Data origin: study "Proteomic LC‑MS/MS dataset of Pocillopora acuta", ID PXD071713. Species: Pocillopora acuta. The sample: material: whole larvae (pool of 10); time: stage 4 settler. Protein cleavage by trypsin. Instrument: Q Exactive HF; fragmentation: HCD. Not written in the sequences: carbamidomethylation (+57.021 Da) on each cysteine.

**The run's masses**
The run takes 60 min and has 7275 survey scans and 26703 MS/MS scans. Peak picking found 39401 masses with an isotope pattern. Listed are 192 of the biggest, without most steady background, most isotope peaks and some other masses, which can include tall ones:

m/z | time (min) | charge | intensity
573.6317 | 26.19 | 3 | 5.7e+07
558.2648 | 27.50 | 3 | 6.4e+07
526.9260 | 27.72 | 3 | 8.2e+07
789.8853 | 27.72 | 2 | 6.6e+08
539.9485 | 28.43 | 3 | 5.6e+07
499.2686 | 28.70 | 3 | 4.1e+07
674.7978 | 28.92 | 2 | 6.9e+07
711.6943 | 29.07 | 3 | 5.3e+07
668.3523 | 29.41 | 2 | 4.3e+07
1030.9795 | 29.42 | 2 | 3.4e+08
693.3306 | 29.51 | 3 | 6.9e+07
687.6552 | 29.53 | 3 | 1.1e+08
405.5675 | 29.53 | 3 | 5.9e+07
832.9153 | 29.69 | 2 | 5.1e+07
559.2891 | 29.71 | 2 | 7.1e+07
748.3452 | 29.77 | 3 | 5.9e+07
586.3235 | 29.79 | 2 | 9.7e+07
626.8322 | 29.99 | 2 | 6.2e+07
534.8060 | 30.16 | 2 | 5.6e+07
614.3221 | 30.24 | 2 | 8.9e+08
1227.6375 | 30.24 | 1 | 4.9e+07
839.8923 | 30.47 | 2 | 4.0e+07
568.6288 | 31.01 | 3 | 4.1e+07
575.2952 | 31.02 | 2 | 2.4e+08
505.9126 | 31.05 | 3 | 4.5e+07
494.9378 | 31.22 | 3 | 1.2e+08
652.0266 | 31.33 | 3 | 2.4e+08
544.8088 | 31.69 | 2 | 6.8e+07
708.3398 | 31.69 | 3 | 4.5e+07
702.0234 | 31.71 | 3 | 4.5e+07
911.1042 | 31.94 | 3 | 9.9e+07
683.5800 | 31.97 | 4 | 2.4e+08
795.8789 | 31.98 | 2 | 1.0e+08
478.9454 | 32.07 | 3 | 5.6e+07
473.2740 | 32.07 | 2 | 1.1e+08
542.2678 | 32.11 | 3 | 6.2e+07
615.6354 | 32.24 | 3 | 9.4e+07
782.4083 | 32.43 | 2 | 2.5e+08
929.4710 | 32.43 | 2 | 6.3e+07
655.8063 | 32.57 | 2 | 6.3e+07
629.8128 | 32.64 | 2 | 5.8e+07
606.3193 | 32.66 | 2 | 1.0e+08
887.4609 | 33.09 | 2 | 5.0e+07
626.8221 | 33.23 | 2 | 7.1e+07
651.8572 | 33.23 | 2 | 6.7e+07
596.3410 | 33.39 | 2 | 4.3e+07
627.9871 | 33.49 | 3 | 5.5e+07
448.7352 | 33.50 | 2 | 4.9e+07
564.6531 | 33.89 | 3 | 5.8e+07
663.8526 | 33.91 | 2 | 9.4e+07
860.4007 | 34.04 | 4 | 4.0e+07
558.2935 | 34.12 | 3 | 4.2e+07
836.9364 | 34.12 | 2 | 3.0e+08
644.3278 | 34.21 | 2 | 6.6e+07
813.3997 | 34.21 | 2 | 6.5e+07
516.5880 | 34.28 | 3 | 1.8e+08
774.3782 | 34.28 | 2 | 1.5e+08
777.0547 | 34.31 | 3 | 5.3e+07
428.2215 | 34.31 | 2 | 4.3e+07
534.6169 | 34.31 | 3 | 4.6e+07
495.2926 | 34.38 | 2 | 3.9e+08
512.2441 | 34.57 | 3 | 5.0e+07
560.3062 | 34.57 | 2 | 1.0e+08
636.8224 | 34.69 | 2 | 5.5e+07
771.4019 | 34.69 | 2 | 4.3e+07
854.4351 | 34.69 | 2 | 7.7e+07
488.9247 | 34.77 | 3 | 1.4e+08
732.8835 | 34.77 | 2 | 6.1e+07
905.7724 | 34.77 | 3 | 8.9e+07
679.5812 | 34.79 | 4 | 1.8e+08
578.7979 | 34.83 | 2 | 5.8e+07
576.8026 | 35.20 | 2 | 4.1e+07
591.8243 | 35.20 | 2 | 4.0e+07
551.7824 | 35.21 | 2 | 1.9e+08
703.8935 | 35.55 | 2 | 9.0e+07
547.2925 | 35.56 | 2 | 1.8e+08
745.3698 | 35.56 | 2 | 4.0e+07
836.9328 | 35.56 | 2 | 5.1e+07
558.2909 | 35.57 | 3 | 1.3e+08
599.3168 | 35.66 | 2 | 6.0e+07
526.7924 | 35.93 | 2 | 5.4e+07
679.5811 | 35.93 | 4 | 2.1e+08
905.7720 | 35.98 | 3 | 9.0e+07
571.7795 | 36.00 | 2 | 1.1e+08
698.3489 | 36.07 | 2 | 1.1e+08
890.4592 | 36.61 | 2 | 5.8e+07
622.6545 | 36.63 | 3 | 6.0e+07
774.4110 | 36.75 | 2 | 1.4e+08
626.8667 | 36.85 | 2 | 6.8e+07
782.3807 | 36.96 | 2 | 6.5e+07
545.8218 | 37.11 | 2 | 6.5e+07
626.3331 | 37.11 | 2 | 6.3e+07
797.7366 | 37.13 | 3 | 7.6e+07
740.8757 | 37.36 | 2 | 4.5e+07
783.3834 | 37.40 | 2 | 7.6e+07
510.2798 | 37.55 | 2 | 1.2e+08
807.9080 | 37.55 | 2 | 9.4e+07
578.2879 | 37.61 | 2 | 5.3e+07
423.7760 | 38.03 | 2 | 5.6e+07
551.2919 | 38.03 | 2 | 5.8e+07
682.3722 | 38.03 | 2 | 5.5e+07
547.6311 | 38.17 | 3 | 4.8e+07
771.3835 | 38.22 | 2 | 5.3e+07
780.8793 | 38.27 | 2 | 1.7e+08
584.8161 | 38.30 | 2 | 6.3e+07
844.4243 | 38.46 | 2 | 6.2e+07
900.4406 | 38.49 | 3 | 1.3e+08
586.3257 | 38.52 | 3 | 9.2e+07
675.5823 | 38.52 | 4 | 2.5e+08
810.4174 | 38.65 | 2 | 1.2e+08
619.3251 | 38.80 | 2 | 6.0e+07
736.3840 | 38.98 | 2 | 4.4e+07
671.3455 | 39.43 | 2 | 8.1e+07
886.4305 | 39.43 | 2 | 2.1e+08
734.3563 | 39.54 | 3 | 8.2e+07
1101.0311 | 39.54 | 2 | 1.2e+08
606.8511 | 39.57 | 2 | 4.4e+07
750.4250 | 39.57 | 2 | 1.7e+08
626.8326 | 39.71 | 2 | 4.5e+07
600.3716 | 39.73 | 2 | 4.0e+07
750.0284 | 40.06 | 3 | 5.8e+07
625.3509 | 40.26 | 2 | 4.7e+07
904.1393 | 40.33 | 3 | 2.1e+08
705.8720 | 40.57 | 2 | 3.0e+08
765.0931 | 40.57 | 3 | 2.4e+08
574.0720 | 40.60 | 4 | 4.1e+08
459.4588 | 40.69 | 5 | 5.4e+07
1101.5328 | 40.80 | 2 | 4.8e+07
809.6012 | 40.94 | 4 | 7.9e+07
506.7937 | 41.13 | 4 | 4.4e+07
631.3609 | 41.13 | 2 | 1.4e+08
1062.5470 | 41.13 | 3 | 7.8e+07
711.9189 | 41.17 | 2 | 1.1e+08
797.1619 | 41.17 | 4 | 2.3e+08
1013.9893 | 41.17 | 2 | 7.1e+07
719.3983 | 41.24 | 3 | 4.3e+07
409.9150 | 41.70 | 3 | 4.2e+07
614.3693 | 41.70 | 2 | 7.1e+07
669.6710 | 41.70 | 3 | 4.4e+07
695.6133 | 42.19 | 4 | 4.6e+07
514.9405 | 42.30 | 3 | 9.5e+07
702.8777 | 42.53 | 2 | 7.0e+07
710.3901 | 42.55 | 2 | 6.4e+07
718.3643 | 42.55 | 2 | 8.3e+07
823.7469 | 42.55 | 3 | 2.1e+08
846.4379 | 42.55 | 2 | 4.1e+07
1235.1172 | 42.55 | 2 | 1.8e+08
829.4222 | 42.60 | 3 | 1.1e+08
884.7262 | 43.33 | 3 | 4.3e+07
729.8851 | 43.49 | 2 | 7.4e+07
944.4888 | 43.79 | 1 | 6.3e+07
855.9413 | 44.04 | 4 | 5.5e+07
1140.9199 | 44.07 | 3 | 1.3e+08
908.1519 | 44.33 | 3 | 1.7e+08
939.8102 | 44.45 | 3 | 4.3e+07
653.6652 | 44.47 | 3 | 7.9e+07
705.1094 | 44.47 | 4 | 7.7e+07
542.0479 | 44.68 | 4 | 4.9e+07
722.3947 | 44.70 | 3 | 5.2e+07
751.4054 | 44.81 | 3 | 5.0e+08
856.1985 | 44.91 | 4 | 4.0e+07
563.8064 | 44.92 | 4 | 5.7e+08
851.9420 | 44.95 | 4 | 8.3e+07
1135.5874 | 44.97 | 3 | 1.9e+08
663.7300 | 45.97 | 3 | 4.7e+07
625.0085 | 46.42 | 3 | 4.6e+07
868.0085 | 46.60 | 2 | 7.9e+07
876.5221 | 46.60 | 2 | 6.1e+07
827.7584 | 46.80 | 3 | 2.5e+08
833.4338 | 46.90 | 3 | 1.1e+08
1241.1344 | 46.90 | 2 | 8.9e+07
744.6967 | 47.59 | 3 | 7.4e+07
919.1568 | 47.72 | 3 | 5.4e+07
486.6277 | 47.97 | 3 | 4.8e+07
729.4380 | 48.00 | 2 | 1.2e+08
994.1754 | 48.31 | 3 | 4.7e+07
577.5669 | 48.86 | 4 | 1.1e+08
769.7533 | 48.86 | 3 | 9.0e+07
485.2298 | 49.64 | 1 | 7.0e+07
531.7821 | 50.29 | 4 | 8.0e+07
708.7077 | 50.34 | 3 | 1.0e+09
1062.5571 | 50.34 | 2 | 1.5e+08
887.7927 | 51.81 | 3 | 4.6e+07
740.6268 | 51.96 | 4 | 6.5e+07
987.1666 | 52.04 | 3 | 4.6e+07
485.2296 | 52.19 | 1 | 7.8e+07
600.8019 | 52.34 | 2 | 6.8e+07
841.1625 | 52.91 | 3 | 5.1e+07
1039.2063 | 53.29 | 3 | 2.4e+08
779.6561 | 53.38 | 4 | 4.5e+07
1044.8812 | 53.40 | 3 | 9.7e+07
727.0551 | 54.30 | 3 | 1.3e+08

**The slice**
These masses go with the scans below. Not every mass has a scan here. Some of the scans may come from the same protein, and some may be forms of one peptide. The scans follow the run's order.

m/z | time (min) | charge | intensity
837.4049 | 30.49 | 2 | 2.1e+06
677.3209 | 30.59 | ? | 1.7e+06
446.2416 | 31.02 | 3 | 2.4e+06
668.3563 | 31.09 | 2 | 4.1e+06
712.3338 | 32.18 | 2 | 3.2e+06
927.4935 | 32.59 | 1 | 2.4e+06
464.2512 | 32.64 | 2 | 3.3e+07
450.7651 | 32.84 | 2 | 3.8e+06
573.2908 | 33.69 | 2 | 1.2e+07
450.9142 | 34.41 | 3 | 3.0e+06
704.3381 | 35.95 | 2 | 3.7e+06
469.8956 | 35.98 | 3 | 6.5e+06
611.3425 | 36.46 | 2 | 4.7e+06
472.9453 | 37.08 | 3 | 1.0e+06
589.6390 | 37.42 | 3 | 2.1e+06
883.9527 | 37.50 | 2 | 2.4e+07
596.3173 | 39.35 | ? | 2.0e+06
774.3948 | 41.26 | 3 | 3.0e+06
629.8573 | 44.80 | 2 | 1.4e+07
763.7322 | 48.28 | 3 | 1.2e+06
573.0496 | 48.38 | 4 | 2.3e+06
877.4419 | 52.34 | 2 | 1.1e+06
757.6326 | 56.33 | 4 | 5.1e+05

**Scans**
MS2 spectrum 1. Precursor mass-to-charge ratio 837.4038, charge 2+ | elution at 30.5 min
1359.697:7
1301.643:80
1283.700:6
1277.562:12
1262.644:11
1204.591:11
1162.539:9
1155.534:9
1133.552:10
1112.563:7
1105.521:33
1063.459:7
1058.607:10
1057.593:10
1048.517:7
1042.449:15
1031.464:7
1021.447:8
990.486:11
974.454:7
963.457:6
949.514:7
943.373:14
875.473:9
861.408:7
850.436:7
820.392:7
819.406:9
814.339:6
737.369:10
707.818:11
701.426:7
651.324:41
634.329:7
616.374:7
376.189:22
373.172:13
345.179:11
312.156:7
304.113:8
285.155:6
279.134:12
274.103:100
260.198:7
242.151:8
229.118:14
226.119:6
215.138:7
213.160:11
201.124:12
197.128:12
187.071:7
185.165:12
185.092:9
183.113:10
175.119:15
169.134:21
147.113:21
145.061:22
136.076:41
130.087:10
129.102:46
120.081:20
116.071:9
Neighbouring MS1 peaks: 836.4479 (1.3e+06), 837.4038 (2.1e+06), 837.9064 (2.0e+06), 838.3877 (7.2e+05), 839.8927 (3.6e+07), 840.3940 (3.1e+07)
Matched peaks: {"147.113": "y1", "260.198": "y2", "616.374": "y5", "875.473": "y7", "990.486": "y8", "1105.521": "y9", "1204.591": "y10", "1301.643": "y11", "651.324": "y11^2", "145.061": "b2", "274.103": "b3", "373.172": "b4", "129.102": "y1-H2O", "130.087": "y1-NH3", "345.179": "a4", "312.156": "int. PVD"}
Hits:
1. SGEVPVDDCVQEVIK, 99%
Protein: Uncharacterized protein (pdam_00007355, A0A3M6V5K5, Pocillopora damicornis)

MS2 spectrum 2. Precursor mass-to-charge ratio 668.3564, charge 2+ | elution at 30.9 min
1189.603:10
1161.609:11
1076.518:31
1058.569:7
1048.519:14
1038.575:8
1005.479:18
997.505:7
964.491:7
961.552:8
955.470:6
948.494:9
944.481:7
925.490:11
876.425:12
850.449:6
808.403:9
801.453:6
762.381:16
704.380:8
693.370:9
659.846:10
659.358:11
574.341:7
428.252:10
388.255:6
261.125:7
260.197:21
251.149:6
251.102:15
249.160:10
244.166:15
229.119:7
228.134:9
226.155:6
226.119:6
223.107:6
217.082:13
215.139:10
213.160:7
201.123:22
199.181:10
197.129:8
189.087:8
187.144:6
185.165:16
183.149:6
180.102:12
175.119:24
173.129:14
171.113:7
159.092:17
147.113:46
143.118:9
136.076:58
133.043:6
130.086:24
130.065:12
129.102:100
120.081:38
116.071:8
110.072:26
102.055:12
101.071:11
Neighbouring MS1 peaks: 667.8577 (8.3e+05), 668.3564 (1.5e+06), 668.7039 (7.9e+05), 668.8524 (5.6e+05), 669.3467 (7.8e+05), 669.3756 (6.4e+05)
Matched peaks: {"147.113": "y1", "260.197": "y2", "388.255": "y4", "574.341": "y5", "762.381": "b6", "1005.479": "b8", "1076.518": "b9", "1189.603": "b10", "129.102": "y1-H2O", "130.086": "y1-NH3", "1048.519": "a9", "1161.609": "a10", "659.358": "prec-H2O^2", "659.846": "prec-NH3^2", "102.055": "E immonium", "120.081": "F immonium", "159.092": "W immonium"}
Hits:
1. RVTFEEWGALK, 99%
Protein: Glutathione S-transferase (PMEA_00020781, A0AAU9XD03, Pocillopora meandrina)

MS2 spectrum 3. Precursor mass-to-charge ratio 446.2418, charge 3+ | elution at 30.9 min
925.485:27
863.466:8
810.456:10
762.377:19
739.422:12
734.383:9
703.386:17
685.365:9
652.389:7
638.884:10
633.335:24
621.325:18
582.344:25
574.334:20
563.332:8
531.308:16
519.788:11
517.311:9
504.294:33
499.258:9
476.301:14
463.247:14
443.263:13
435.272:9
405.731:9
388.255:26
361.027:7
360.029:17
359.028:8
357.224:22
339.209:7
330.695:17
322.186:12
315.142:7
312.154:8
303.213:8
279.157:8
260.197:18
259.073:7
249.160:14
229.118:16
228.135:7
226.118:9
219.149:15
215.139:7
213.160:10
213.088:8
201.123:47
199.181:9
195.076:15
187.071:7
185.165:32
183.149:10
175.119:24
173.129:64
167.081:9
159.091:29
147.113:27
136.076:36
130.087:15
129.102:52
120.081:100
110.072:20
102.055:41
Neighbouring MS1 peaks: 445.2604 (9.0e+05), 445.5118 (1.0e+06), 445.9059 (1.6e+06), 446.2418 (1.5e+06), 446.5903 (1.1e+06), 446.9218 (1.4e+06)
Matched peaks: {"147.113": "y1", "260.197": "y2", "388.255": "y4", "574.334": "y5", "357.224": "b3", "504.294": "b4", "633.335": "b5", "762.377": "b6", "129.102": "y1-H2O", "130.087": "y1-NH3", "279.157": "y5-NH3^2", "685.365": "y6-H2O", "120.081": "b2-NH3^2", "476.301": "a4", "734.383": "a6", "102.055": "E immonium", "159.091": "W immonium"}
Hits:
1. RVTFEEWGALK at M+1, 99%
Protein: Glutathione S-transferase (PMEA_00020781, A0AAU9XD03, Pocillopora meandrina)

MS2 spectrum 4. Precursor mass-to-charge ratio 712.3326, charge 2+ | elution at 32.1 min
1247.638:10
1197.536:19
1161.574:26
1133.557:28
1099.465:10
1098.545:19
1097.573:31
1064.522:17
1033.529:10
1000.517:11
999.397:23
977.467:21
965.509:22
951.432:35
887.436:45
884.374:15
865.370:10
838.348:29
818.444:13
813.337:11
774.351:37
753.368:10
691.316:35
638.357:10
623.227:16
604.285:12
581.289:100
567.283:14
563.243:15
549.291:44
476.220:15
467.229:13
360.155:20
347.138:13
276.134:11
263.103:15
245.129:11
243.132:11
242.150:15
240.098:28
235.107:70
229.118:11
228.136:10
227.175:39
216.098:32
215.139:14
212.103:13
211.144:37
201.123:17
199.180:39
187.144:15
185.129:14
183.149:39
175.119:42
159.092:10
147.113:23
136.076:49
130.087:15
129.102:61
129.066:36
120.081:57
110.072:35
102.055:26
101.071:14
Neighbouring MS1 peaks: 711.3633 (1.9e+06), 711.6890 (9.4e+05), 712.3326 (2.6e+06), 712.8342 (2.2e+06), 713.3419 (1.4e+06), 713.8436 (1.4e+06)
Matched peaks: {"175.119": "y1", "467.229": "y3", "604.285": "y4", "691.316": "y5", "838.348": "y6", "951.432": "y7", "476.220": "y7^2", "1064.522": "y8", "1161.574": "y9", "581.289": "y9^2", "263.103": "b2", "360.155": "b3", "774.351": "y6-CH4SO", "887.436": "y7-CH4SO", "1000.517": "y8-CH4SO", "1097.573": "y9-CH4SO", "549.291": "y9-CH4SO^2", "235.107": "a2", "102.055": "E immonium", "110.072": "H immonium", "120.081": "F immonium", "136.076": "Y immonium"}
Hits:
1. DFPLLM[+15.9949]SHYER, 90%
Protein: Glutathione S-transferase (PMEA_00020781, A0AAU9XD03, Pocillopora meandrina)

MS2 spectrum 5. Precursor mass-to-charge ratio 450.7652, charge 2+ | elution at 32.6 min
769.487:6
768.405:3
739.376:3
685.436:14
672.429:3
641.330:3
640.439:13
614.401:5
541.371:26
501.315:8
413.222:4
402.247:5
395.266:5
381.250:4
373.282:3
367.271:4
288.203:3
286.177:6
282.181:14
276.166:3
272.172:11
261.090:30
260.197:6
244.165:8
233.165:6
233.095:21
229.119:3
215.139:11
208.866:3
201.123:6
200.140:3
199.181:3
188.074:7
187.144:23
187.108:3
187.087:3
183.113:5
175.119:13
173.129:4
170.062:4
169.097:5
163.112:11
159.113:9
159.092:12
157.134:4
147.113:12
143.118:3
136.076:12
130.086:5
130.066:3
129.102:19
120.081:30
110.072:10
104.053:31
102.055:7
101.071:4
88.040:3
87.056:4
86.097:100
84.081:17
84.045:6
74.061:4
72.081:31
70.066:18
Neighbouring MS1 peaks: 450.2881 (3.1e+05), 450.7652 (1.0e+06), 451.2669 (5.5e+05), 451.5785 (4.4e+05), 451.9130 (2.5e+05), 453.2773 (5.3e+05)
Matched peaks: {"147.113": "y1", "260.197": "y2", "373.282": "y3", "541.371": "y5", "640.439": "y6", "769.487": "y7", "261.090": "b2", "641.330": "b6", "129.102": "y1-H2O", "130.086": "y1-NH3", "233.095": "a2", "169.097": "int. PA", "201.123": "int. EV-CO", "229.119": "int. EV", "282.181": "int. PAL", "381.250": "int. VPAL", "395.266": "int. PALI", "70.066": "P immonium", "72.081": "V immonium", "84.045": "E-H2O immonium", "84.081": "K-NH3 immonium", "86.097": "L/I immonium", "102.055": "E immonium", "104.053": "M immonium"}
Hits:
1. MEVPALIK, 99%
Protein: Glutathione S-transferase (PMEA_00020781, A0AAU9XD03, Pocillopora meandrina)

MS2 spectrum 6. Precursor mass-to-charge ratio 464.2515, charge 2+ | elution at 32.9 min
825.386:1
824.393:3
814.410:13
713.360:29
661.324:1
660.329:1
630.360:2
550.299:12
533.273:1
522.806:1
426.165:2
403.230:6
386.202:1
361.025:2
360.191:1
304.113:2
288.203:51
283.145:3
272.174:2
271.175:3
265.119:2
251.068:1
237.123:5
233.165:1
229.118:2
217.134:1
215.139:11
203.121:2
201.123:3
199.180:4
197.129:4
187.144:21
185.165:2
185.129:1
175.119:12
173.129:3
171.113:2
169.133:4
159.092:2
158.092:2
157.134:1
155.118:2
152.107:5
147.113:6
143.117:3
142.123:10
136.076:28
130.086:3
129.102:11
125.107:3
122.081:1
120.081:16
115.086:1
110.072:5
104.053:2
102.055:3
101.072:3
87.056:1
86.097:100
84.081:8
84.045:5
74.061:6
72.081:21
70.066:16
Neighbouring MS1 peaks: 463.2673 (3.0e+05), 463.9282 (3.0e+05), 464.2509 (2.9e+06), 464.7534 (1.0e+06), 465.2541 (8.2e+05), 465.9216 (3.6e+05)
Matched peaks: {"175.119": "y1", "288.203": "y2", "403.230": "y3", "550.299": "y4", "713.360": "y5", "814.410": "y6", "215.139": "b2", "158.092": "y1-NH3", "271.175": "y2-NH3", "386.202": "y3-NH3", "533.273": "y4-NH3", "197.129": "b2-H2O", "360.191": "b3-H2O", "187.144": "a2", "201.123": "int. DI-CO", "229.118": "int. DI", "237.123": "int. TY-CO", "265.119": "int. TY", "426.165": "int. YFD", "74.061": "T immonium", "86.097": "L/I immonium", "120.081": "F immonium", "136.076": "Y immonium"}
Hits:
1. LTYFDIR, 99%
Protein: Glutathione S-transferase (PMEA_00020781, A0AAU9XD03, Pocillopora meandrina)

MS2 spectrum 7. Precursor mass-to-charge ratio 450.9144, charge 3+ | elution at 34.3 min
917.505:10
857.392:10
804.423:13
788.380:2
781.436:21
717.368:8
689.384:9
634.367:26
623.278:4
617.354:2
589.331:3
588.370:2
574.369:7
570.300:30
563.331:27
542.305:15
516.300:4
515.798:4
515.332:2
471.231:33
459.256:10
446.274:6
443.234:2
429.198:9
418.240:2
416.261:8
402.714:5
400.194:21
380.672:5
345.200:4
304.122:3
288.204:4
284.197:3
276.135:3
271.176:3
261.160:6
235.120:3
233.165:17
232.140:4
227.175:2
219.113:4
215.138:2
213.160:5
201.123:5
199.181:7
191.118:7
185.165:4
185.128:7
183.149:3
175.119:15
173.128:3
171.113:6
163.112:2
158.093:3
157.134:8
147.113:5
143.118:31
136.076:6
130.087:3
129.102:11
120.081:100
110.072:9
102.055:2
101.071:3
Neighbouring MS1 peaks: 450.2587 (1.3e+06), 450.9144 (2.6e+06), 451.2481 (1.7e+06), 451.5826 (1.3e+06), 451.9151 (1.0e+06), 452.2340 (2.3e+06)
Matched peaks: {"175.119": "y1", "288.204": "y2", "416.261": "y3", "563.331": "y4", "634.367": "y5", "781.436": "y6", "400.194": "b4", "471.231": "b5", "570.300": "b6", "717.368": "b7", "158.093": "y1-NH3", "271.176": "y2-NH3", "443.234": "a5", "542.305": "a6", "143.118": "int. AV-CO", "171.113": "int. AV", "191.118": "int. FA-CO", "219.113": "int. FA", "276.135": "int. FQ", "101.071": "Q immonium", "120.081": "F immonium"}
Hits:
1. RGADAVFAFQLR, 99%
Protein: Uncharacterized protein (pdam_00007355, A0A3M6V5K5, Pocillopora damicornis)

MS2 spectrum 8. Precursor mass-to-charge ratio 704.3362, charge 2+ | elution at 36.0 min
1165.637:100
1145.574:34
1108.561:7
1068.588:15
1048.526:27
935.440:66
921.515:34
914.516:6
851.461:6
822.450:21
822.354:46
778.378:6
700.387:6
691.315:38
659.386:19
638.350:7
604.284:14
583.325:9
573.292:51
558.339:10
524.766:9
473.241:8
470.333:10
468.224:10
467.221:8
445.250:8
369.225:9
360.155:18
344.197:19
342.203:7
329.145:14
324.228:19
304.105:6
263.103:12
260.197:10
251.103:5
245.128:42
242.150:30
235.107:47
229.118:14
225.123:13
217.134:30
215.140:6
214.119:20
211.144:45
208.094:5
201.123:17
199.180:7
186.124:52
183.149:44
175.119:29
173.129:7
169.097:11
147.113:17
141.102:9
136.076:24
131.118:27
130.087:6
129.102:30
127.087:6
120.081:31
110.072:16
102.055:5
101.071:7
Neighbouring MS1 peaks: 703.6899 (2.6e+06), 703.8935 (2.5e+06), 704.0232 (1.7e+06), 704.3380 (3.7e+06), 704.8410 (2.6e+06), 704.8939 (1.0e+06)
Compared with scan 4, this peptide measures about 15.99 Da lighter. The peaks in common include that scan's b2, b3, y1, y3, y4 and y5. Shifted by that mass, divided by the ion's charge: scan 4's y6 to 822.354, y7 to 935.440, y7^2 to 468.224, y8 to 1048.526, y9 to 1145.574.
Matched peaks: {"175.119": "y1", "467.221": "y3", "604.284": "y4", "691.315": "y5", "822.354": "y6", "935.440": "y7", "468.224": "y7^2", "1048.526": "y8", "524.766": "y8^2", "1145.574": "y9", "573.292": "y9^2", "263.103": "b2", "360.155": "b3", "473.241": "b4", "235.107": "a2", "324.228": "int. PLL", "102.055": "E immonium", "110.072": "H immonium", "120.081": "F immonium", "136.076": "Y immonium"}
Hits:
1. DFPLLMSHYER, 90%
Protein: Glutathione S-transferase (PMEA_00020781, A0AAU9XD03, Pocillopora meandrina)
Another precursor seems to contribute: IQPFVYTIQAAR, 2+, precursor 703.89. Ions: b2 242.150, y4 445.250, y5 558.339, y6 659.386, y7 822.450, y8 921.515, y9 1068.588, y10 1165.637

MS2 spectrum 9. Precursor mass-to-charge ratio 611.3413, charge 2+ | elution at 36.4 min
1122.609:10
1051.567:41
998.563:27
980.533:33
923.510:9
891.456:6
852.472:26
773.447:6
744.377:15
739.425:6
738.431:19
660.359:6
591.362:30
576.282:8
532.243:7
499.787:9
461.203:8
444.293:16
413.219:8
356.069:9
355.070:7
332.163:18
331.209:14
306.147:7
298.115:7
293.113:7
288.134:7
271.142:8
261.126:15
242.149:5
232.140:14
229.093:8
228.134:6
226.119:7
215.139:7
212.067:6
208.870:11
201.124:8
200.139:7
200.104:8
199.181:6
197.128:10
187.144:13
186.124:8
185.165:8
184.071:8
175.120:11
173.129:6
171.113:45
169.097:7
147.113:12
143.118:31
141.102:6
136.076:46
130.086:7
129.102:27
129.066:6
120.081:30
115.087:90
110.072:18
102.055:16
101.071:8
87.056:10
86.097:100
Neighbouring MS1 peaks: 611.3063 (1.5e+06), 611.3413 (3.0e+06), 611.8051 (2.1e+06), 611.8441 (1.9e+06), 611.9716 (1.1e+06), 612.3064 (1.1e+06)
Matched peaks: {"175.120": "y1", "232.140": "y2", "331.209": "y3", "444.293": "y4", "591.362": "y5", "738.431": "y6", "852.472": "y7", "923.510": "y8", "980.533": "y9", "1051.567": "y10", "1122.609": "y11", "171.113": "b2", "242.149": "b3", "143.118": "a2", "101.071": "int. AG-CO", "129.066": "int. AG", "200.104": "int. AAG", "271.142": "int. AAGA", "86.097": "L/I immonium", "87.056": "N immonium", "120.081": "F immonium"}
Hits:
1. VAAGANFFIVGR, 99%
Protein: Uncharacterized protein (pdam_00007355, A0A3M6V5K5, Pocillopora damicornis)

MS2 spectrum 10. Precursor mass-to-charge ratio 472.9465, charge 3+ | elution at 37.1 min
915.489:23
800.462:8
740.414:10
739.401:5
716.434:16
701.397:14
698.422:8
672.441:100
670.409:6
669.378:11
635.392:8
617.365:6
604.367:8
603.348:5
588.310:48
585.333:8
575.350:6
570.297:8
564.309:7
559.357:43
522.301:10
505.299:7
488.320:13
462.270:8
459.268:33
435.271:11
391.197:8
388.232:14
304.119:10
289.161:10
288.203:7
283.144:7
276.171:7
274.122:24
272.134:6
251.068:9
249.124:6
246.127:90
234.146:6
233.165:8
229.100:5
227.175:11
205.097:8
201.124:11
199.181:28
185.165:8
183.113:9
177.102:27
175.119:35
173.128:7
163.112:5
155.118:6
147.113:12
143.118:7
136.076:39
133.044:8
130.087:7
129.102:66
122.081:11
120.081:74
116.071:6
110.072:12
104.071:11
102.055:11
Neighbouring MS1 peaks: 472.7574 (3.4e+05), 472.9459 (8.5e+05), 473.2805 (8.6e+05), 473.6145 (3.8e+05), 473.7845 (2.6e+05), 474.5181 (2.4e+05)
Matched peaks: {"175.119": "y1", "289.161": "y2", "388.232": "y3", "459.268": "y4", "588.310": "y5", "701.397": "y6", "800.462": "y7", "915.489": "y8", "522.301": "y9^2", "227.175": "b2", "617.365": "b5", "716.434": "b6", "272.134": "y2-NH3", "570.297": "y5-H2O", "698.422": "b6-H2O", "199.181": "a2", "391.197": "int. FKD", "102.055": "E immonium", "120.081": "F immonium"}
Hits:
1. ILFKDVIEAVNR, 99%
Protein: Phosphoinositide phospholipase C (PMEA_00006877, A0AAU9WHW3, Pocillopora meandrina)

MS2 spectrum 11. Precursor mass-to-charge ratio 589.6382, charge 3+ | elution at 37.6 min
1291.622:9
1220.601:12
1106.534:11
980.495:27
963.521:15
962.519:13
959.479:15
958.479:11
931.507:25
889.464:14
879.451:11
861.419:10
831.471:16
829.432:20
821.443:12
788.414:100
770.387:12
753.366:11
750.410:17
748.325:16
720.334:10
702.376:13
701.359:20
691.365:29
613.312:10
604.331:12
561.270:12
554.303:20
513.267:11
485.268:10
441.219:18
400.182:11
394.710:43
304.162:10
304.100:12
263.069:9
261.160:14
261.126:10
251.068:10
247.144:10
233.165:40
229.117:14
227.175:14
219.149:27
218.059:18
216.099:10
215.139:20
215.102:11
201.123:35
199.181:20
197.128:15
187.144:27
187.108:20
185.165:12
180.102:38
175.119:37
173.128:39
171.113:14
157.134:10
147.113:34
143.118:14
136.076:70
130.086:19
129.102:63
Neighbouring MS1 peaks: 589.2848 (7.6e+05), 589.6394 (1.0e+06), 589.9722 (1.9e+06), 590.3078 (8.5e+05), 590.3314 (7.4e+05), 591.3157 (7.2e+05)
Matched peaks: {"147.113": "y1", "604.331": "y5", "691.365": "y6", "788.414": "y7", "394.710": "y7^2", "889.464": "y8", "261.160": "b2", "561.270": "b5", "129.102": "y1-H2O", "130.086": "y1-NH3", "485.268": "y4-H2O", "748.325": "b7-NH3", "861.419": "b8-NH3", "233.165": "a2", "400.182": "int. PSTN", "513.267": "int. PSTNL"}
Hits:
1. FLGNEFGLTPSTNLEK, 90%
Protein: Glutathione S-transferase (PMEA_00020781, A0AAU9XD03, Pocillopora meandrina)

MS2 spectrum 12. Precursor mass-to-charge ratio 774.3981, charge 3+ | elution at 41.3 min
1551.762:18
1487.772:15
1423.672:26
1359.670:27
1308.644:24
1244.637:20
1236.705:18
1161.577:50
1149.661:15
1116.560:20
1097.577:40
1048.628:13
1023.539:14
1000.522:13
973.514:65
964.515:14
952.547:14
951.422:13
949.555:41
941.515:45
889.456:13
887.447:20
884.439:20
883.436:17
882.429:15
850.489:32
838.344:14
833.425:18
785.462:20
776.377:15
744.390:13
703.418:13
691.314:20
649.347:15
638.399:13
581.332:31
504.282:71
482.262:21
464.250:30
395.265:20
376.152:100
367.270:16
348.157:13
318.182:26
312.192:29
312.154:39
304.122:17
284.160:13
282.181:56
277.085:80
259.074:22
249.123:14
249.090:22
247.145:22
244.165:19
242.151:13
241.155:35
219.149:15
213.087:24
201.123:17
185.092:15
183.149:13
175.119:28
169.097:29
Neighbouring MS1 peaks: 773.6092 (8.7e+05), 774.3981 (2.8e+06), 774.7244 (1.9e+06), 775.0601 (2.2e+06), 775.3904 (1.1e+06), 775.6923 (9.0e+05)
Relative to scan 4, the neutral mass is about 897.52 Da heavier. Shared peaks include that scan's y1, y5, y6, y7 and y9.
Matched peaks: {"175.119": "y1", "691.314": "y5", "838.344": "y6", "951.422": "y7", "1161.577": "y9", "1308.644": "y10", "1423.672": "y11", "1551.762": "y12", "776.377": "y12^2", "889.456": "y14^2", "973.514": "y16^2", "649.347": "y16^3", "277.085": "b2", "376.152": "b3", "1097.577": "y9-CH4SO", "1244.637": "y10-CH4SO", "1359.670": "y11-CH4SO", "1487.772": "y12-CH4SO", "744.390": "y12-CH4SO^2", "941.515": "y16-CH4SO^2", "964.515": "y16-H2O^2", "213.087": "b2-CH4SO", "259.074": "b2-H2O", "312.154": "b3-CH4SO", "1000.522": "b17-H2O^2", "249.090": "a2", "348.157": "a3", "282.181": "int. PAL", "395.265": "int. PALI", "504.282": "int. IKDF"}
Hits:
1. M[+15.9949]EVPALIKDFPLLM[+15.9949]SHYER, 90%
Protein: Glutathione S-transferase (PMEA_00020781, A0AAU9XD03, Pocillopora meandrina)

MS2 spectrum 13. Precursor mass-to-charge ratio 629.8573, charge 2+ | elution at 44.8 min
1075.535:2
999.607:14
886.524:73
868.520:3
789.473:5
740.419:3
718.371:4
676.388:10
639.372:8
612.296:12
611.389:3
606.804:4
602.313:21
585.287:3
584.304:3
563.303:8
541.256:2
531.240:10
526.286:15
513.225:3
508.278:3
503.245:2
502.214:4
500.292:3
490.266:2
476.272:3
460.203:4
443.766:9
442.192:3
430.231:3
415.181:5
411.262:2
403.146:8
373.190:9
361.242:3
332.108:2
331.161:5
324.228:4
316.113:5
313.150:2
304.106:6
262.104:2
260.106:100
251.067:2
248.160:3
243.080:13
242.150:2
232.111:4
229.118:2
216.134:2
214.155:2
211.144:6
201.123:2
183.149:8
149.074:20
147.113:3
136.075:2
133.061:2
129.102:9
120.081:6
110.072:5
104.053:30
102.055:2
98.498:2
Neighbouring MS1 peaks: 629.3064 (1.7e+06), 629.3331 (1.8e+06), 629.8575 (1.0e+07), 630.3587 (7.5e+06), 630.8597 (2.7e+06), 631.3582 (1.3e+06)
Matched peaks: {"147.113": "y1", "248.160": "y2", "361.242": "y3", "476.272": "y4", "563.303": "y5", "676.388": "y6", "789.473": "y7", "886.524": "y8", "443.766": "y8^2", "999.607": "y9", "260.106": "b2", "373.190": "b3", "129.102": "y1-H2O", "868.520": "y8-H2O", "243.080": "b2-NH3", "232.111": "a2", "183.149": "int. IP-CO", "201.123": "int. LS", "211.144": "int. IP", "214.155": "int. QI-CO", "229.118": "int. DI", "242.150": "int. QI", "324.228": "int. IPL", "411.262": "int. PLLS", "526.286": "int. PLLSD", "639.372": "int. PLLSDI", "104.053": "M immonium"}
Hits:
1. MQIPLLSDITK, 99%
Protein: Phosphoinositide phospholipase C (PMEA_00006877, A0AAU9WHW3, Pocillopora meandrina)

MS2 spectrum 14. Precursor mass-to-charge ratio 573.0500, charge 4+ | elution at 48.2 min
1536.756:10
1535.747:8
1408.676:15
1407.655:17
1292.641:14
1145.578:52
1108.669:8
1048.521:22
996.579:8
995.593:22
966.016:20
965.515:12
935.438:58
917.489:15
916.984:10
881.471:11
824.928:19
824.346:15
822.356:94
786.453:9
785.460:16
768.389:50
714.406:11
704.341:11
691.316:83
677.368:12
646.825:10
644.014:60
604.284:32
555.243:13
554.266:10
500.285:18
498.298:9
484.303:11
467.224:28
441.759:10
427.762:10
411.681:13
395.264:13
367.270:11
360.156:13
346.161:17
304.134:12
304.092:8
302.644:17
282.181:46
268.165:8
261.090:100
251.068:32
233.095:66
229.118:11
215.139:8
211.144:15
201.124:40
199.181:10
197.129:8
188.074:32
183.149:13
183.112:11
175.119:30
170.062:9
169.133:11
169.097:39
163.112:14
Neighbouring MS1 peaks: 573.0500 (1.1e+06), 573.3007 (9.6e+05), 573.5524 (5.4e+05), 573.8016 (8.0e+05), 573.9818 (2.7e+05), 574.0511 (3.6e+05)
Against scan 8, the neutral mass is about 881.51 Da heavier. The peaks in common include that scan's y1, y3, y4, y5, y6, y7, y8 and y9. Moved by the same mass, divided by the ion's charge: scan 8's y8^2 to 965.515 (y16^2 here).
Matched peaks: {"175.119": "y1", "467.224": "y3", "604.284": "y4", "302.644": "y4^2", "691.316": "y5", "346.161": "y5^2", "822.356": "y6", "411.681": "y6^2", "935.438": "y7", "1048.521": "y8", "1145.578": "y9", "1292.641": "y10", "646.825": "y10^2", "704.341": "y11^2", "768.389": "y12^2", "824.928": "y13^2", "881.471": "y14^2", "916.984": "y15^2", "965.515": "y16^2", "644.014": "y16^3", "261.090": "b2", "360.156": "b3", "441.759": "b8^2", "233.095": "a2", "169.097": "int. PA", "169.133": "int. VP-CO", "183.149": "int. PL-CO", "197.129": "int. VP", "201.124": "int. EV-CO", "211.144": "int. PL", "229.118": "int. EV", "268.165": "int. VPA", "282.181": "int. PAL", "395.264": "int. PALI", "917.489": "y15^2+i", "966.016": "y16^2+i"}
Hits:
1. MEVPALIKDFPLLMSHYER, 99%
Protein: Glutathione S-transferase (PMEA_00020781, A0AAU9XD03, Pocillopora meandrina)

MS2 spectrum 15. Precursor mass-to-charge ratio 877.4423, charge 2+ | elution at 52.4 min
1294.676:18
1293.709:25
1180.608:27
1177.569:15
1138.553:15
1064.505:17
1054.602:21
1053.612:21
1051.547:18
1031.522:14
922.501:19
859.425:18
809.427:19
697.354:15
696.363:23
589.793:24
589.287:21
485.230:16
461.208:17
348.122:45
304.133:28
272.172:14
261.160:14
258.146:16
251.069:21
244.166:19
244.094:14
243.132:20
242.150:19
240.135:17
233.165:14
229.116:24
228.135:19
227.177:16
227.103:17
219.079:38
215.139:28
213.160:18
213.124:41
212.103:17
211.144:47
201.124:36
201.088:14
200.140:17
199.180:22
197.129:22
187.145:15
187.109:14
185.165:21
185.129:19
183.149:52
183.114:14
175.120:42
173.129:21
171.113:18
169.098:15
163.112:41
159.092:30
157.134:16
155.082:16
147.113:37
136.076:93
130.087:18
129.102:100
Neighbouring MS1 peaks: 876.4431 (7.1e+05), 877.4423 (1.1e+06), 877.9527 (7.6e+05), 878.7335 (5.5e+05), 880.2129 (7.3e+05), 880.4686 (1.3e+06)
Matched peaks: {"147.113": "y1", "696.363": "y6", "809.427": "y7", "1051.547": "y9", "1180.608": "y10", "1293.709": "y11", "219.079": "b2", "348.122": "b3", "461.208": "b4", "129.102": "y1-H2O", "130.087": "y1-NH3", "155.082": "b2-CH4SO", "136.076": "Y immonium"}
Hits:
1. M[+15.9949]AEILEEILGDTLYK, 90%
Protein: Phosphoinositide phospholipase C (PMEA_00006877, A0AAU9WHW3, Pocillopora meandrina)

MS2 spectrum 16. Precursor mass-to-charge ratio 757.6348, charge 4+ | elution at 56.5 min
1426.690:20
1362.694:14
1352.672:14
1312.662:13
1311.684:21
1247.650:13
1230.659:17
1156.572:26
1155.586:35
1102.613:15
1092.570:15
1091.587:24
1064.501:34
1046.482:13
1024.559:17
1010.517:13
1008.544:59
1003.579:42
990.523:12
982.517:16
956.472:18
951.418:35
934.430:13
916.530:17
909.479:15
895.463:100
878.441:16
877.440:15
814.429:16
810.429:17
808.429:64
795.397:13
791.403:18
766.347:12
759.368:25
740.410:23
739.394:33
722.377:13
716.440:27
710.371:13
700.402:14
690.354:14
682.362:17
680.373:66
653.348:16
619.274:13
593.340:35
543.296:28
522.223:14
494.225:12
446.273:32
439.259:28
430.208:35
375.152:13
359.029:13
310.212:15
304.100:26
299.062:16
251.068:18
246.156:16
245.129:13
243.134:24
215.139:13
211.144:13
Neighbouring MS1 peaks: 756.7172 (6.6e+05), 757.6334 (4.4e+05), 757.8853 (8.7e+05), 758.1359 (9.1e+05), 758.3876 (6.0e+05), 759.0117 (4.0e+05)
Matched peaks: {"246.156": "y2", "446.273": "y4", "593.340": "y5", "680.373": "y6", "808.429": "y7", "895.463": "y8", "1008.544": "y9", "1155.586": "y10", "1311.684": "y12", "1426.690": "y13", "982.517": "y18^2", "375.152": "b4", "522.223": "b5", "619.274": "b6", "766.347": "b7", "951.418": "b9", "1064.501": "b10", "791.403": "y7-NH3", "877.440": "y8-H2O", "878.441": "y8-NH3", "990.523": "y9-H2O", "1091.587": "y10-CH4SO", "1362.694": "y13-CH4SO", "1046.482": "b10-H2O", "494.225": "a5", "211.144": "int. LP", "215.139": "int. LE-CO", "243.134": "int. LE", "245.129": "int. FP", "310.212": "int. LPV", "430.208": "int. PFGQ", "439.259": "int. PVLE", "543.296": "int. PFGQL", "653.348": "int. PVLEVD"}
Hits:
1. ASSEFPFGQLPVLEVDGVM[+15.9949]LSQSFSIAR, 99%
Protein: Glutathione S-transferase (PMEA_00020781, A0AAU9XD03, Pocillopora meandrina)

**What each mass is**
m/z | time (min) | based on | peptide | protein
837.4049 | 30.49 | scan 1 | SGEVPVDDCVQEVIK | Uncharacterized protein (A0A3M6V5K5)
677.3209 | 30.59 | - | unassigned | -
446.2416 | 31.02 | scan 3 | RVTFEEWGALK at M+1 | Glutathione S-transferase (A0AAU9XD03)
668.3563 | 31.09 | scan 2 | RVTFEEWGALK | Glutathione S-transferase (A0AAU9XD03)
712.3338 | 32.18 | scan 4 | DFPLLM[+15.9949]SHYER | Glutathione S-transferase (A0AAU9XD03)
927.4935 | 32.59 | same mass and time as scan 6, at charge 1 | LTYFDIR | Glutathione S-transferase (A0AAU9XD03)
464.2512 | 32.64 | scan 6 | LTYFDIR | Glutathione S-transferase (A0AAU9XD03)
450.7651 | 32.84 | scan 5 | MEVPALIK | Glutathione S-transferase (A0AAU9XD03)
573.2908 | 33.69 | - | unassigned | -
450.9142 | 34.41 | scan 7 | RGADAVFAFQLR | Uncharacterized protein (A0A3M6V5K5)
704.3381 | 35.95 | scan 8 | DFPLLMSHYER | Glutathione S-transferase (A0AAU9XD03)
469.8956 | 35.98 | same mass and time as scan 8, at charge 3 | DFPLLMSHYER | Glutathione S-transferase (A0AAU9XD03)
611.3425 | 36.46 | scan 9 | VAAGANFFIVGR | Uncharacterized protein (A0A3M6V5K5)
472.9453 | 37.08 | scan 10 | ILFKDVIEAVNR | Phosphoinositide phospholipase C (A0AAU9WHW3)
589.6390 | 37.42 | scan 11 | FLGNEFGLTPSTNLEK | Glutathione S-transferase (A0AAU9XD03)
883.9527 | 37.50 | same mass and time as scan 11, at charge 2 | FLGNEFGLTPSTNLEK | Glutathione S-transferase (A0AAU9XD03)
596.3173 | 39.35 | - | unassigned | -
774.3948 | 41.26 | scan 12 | M[+15.9949]EVPALIKDFPLLM[+15.9949]SHYER | Glutathione S-transferase (A0AAU9XD03)
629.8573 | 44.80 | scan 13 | MQIPLLSDITK | Phosphoinositide phospholipase C (A0AAU9WHW3)
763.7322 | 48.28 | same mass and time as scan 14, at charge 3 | MEVPALIKDFPLLMSHYER | Glutathione S-transferase (A0AAU9XD03)
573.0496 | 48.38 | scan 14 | MEVPALIKDFPLLMSHYER | Glutathione S-transferase (A0AAU9XD03)
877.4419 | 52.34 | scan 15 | M[+15.9949]AEILEEILGDTLYK | Phosphoinositide phospholipase C (A0AAU9WHW3)
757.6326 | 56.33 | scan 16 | ASSEFPFGQLPVLEVDGVM[+15.9949]LSQSFSIAR | Glutathione S-transferase (A0AAU9XD03)

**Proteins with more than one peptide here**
- Scans 1, 7 and 9: 3 peptides of Uncharacterized protein (pdam_00007355, A0A3M6V5K5, Pocillopora damicornis). These scans cover residues 198-212, 404-415 and 505-516 of its 620 residues.
- Scans 2, 3, 4, 5, 6, 8, 11, 12, 14 and 16: 7 peptides of Glutathione S-transferase (PMEA_00020781, A0AAU9XD03, Pocillopora meandrina). These scans cover residues 6-12, 33-87 and 173-191 of its 210 residues.
- Scans 10, 13 and 15: 3 peptides of Phosphoinositide phospholipase C (PMEA_00006877, A0AAU9WHW3, Pocillopora meandrina). These scans cover residues 344-355, 381-395 and 910-920 of its 1008 residues.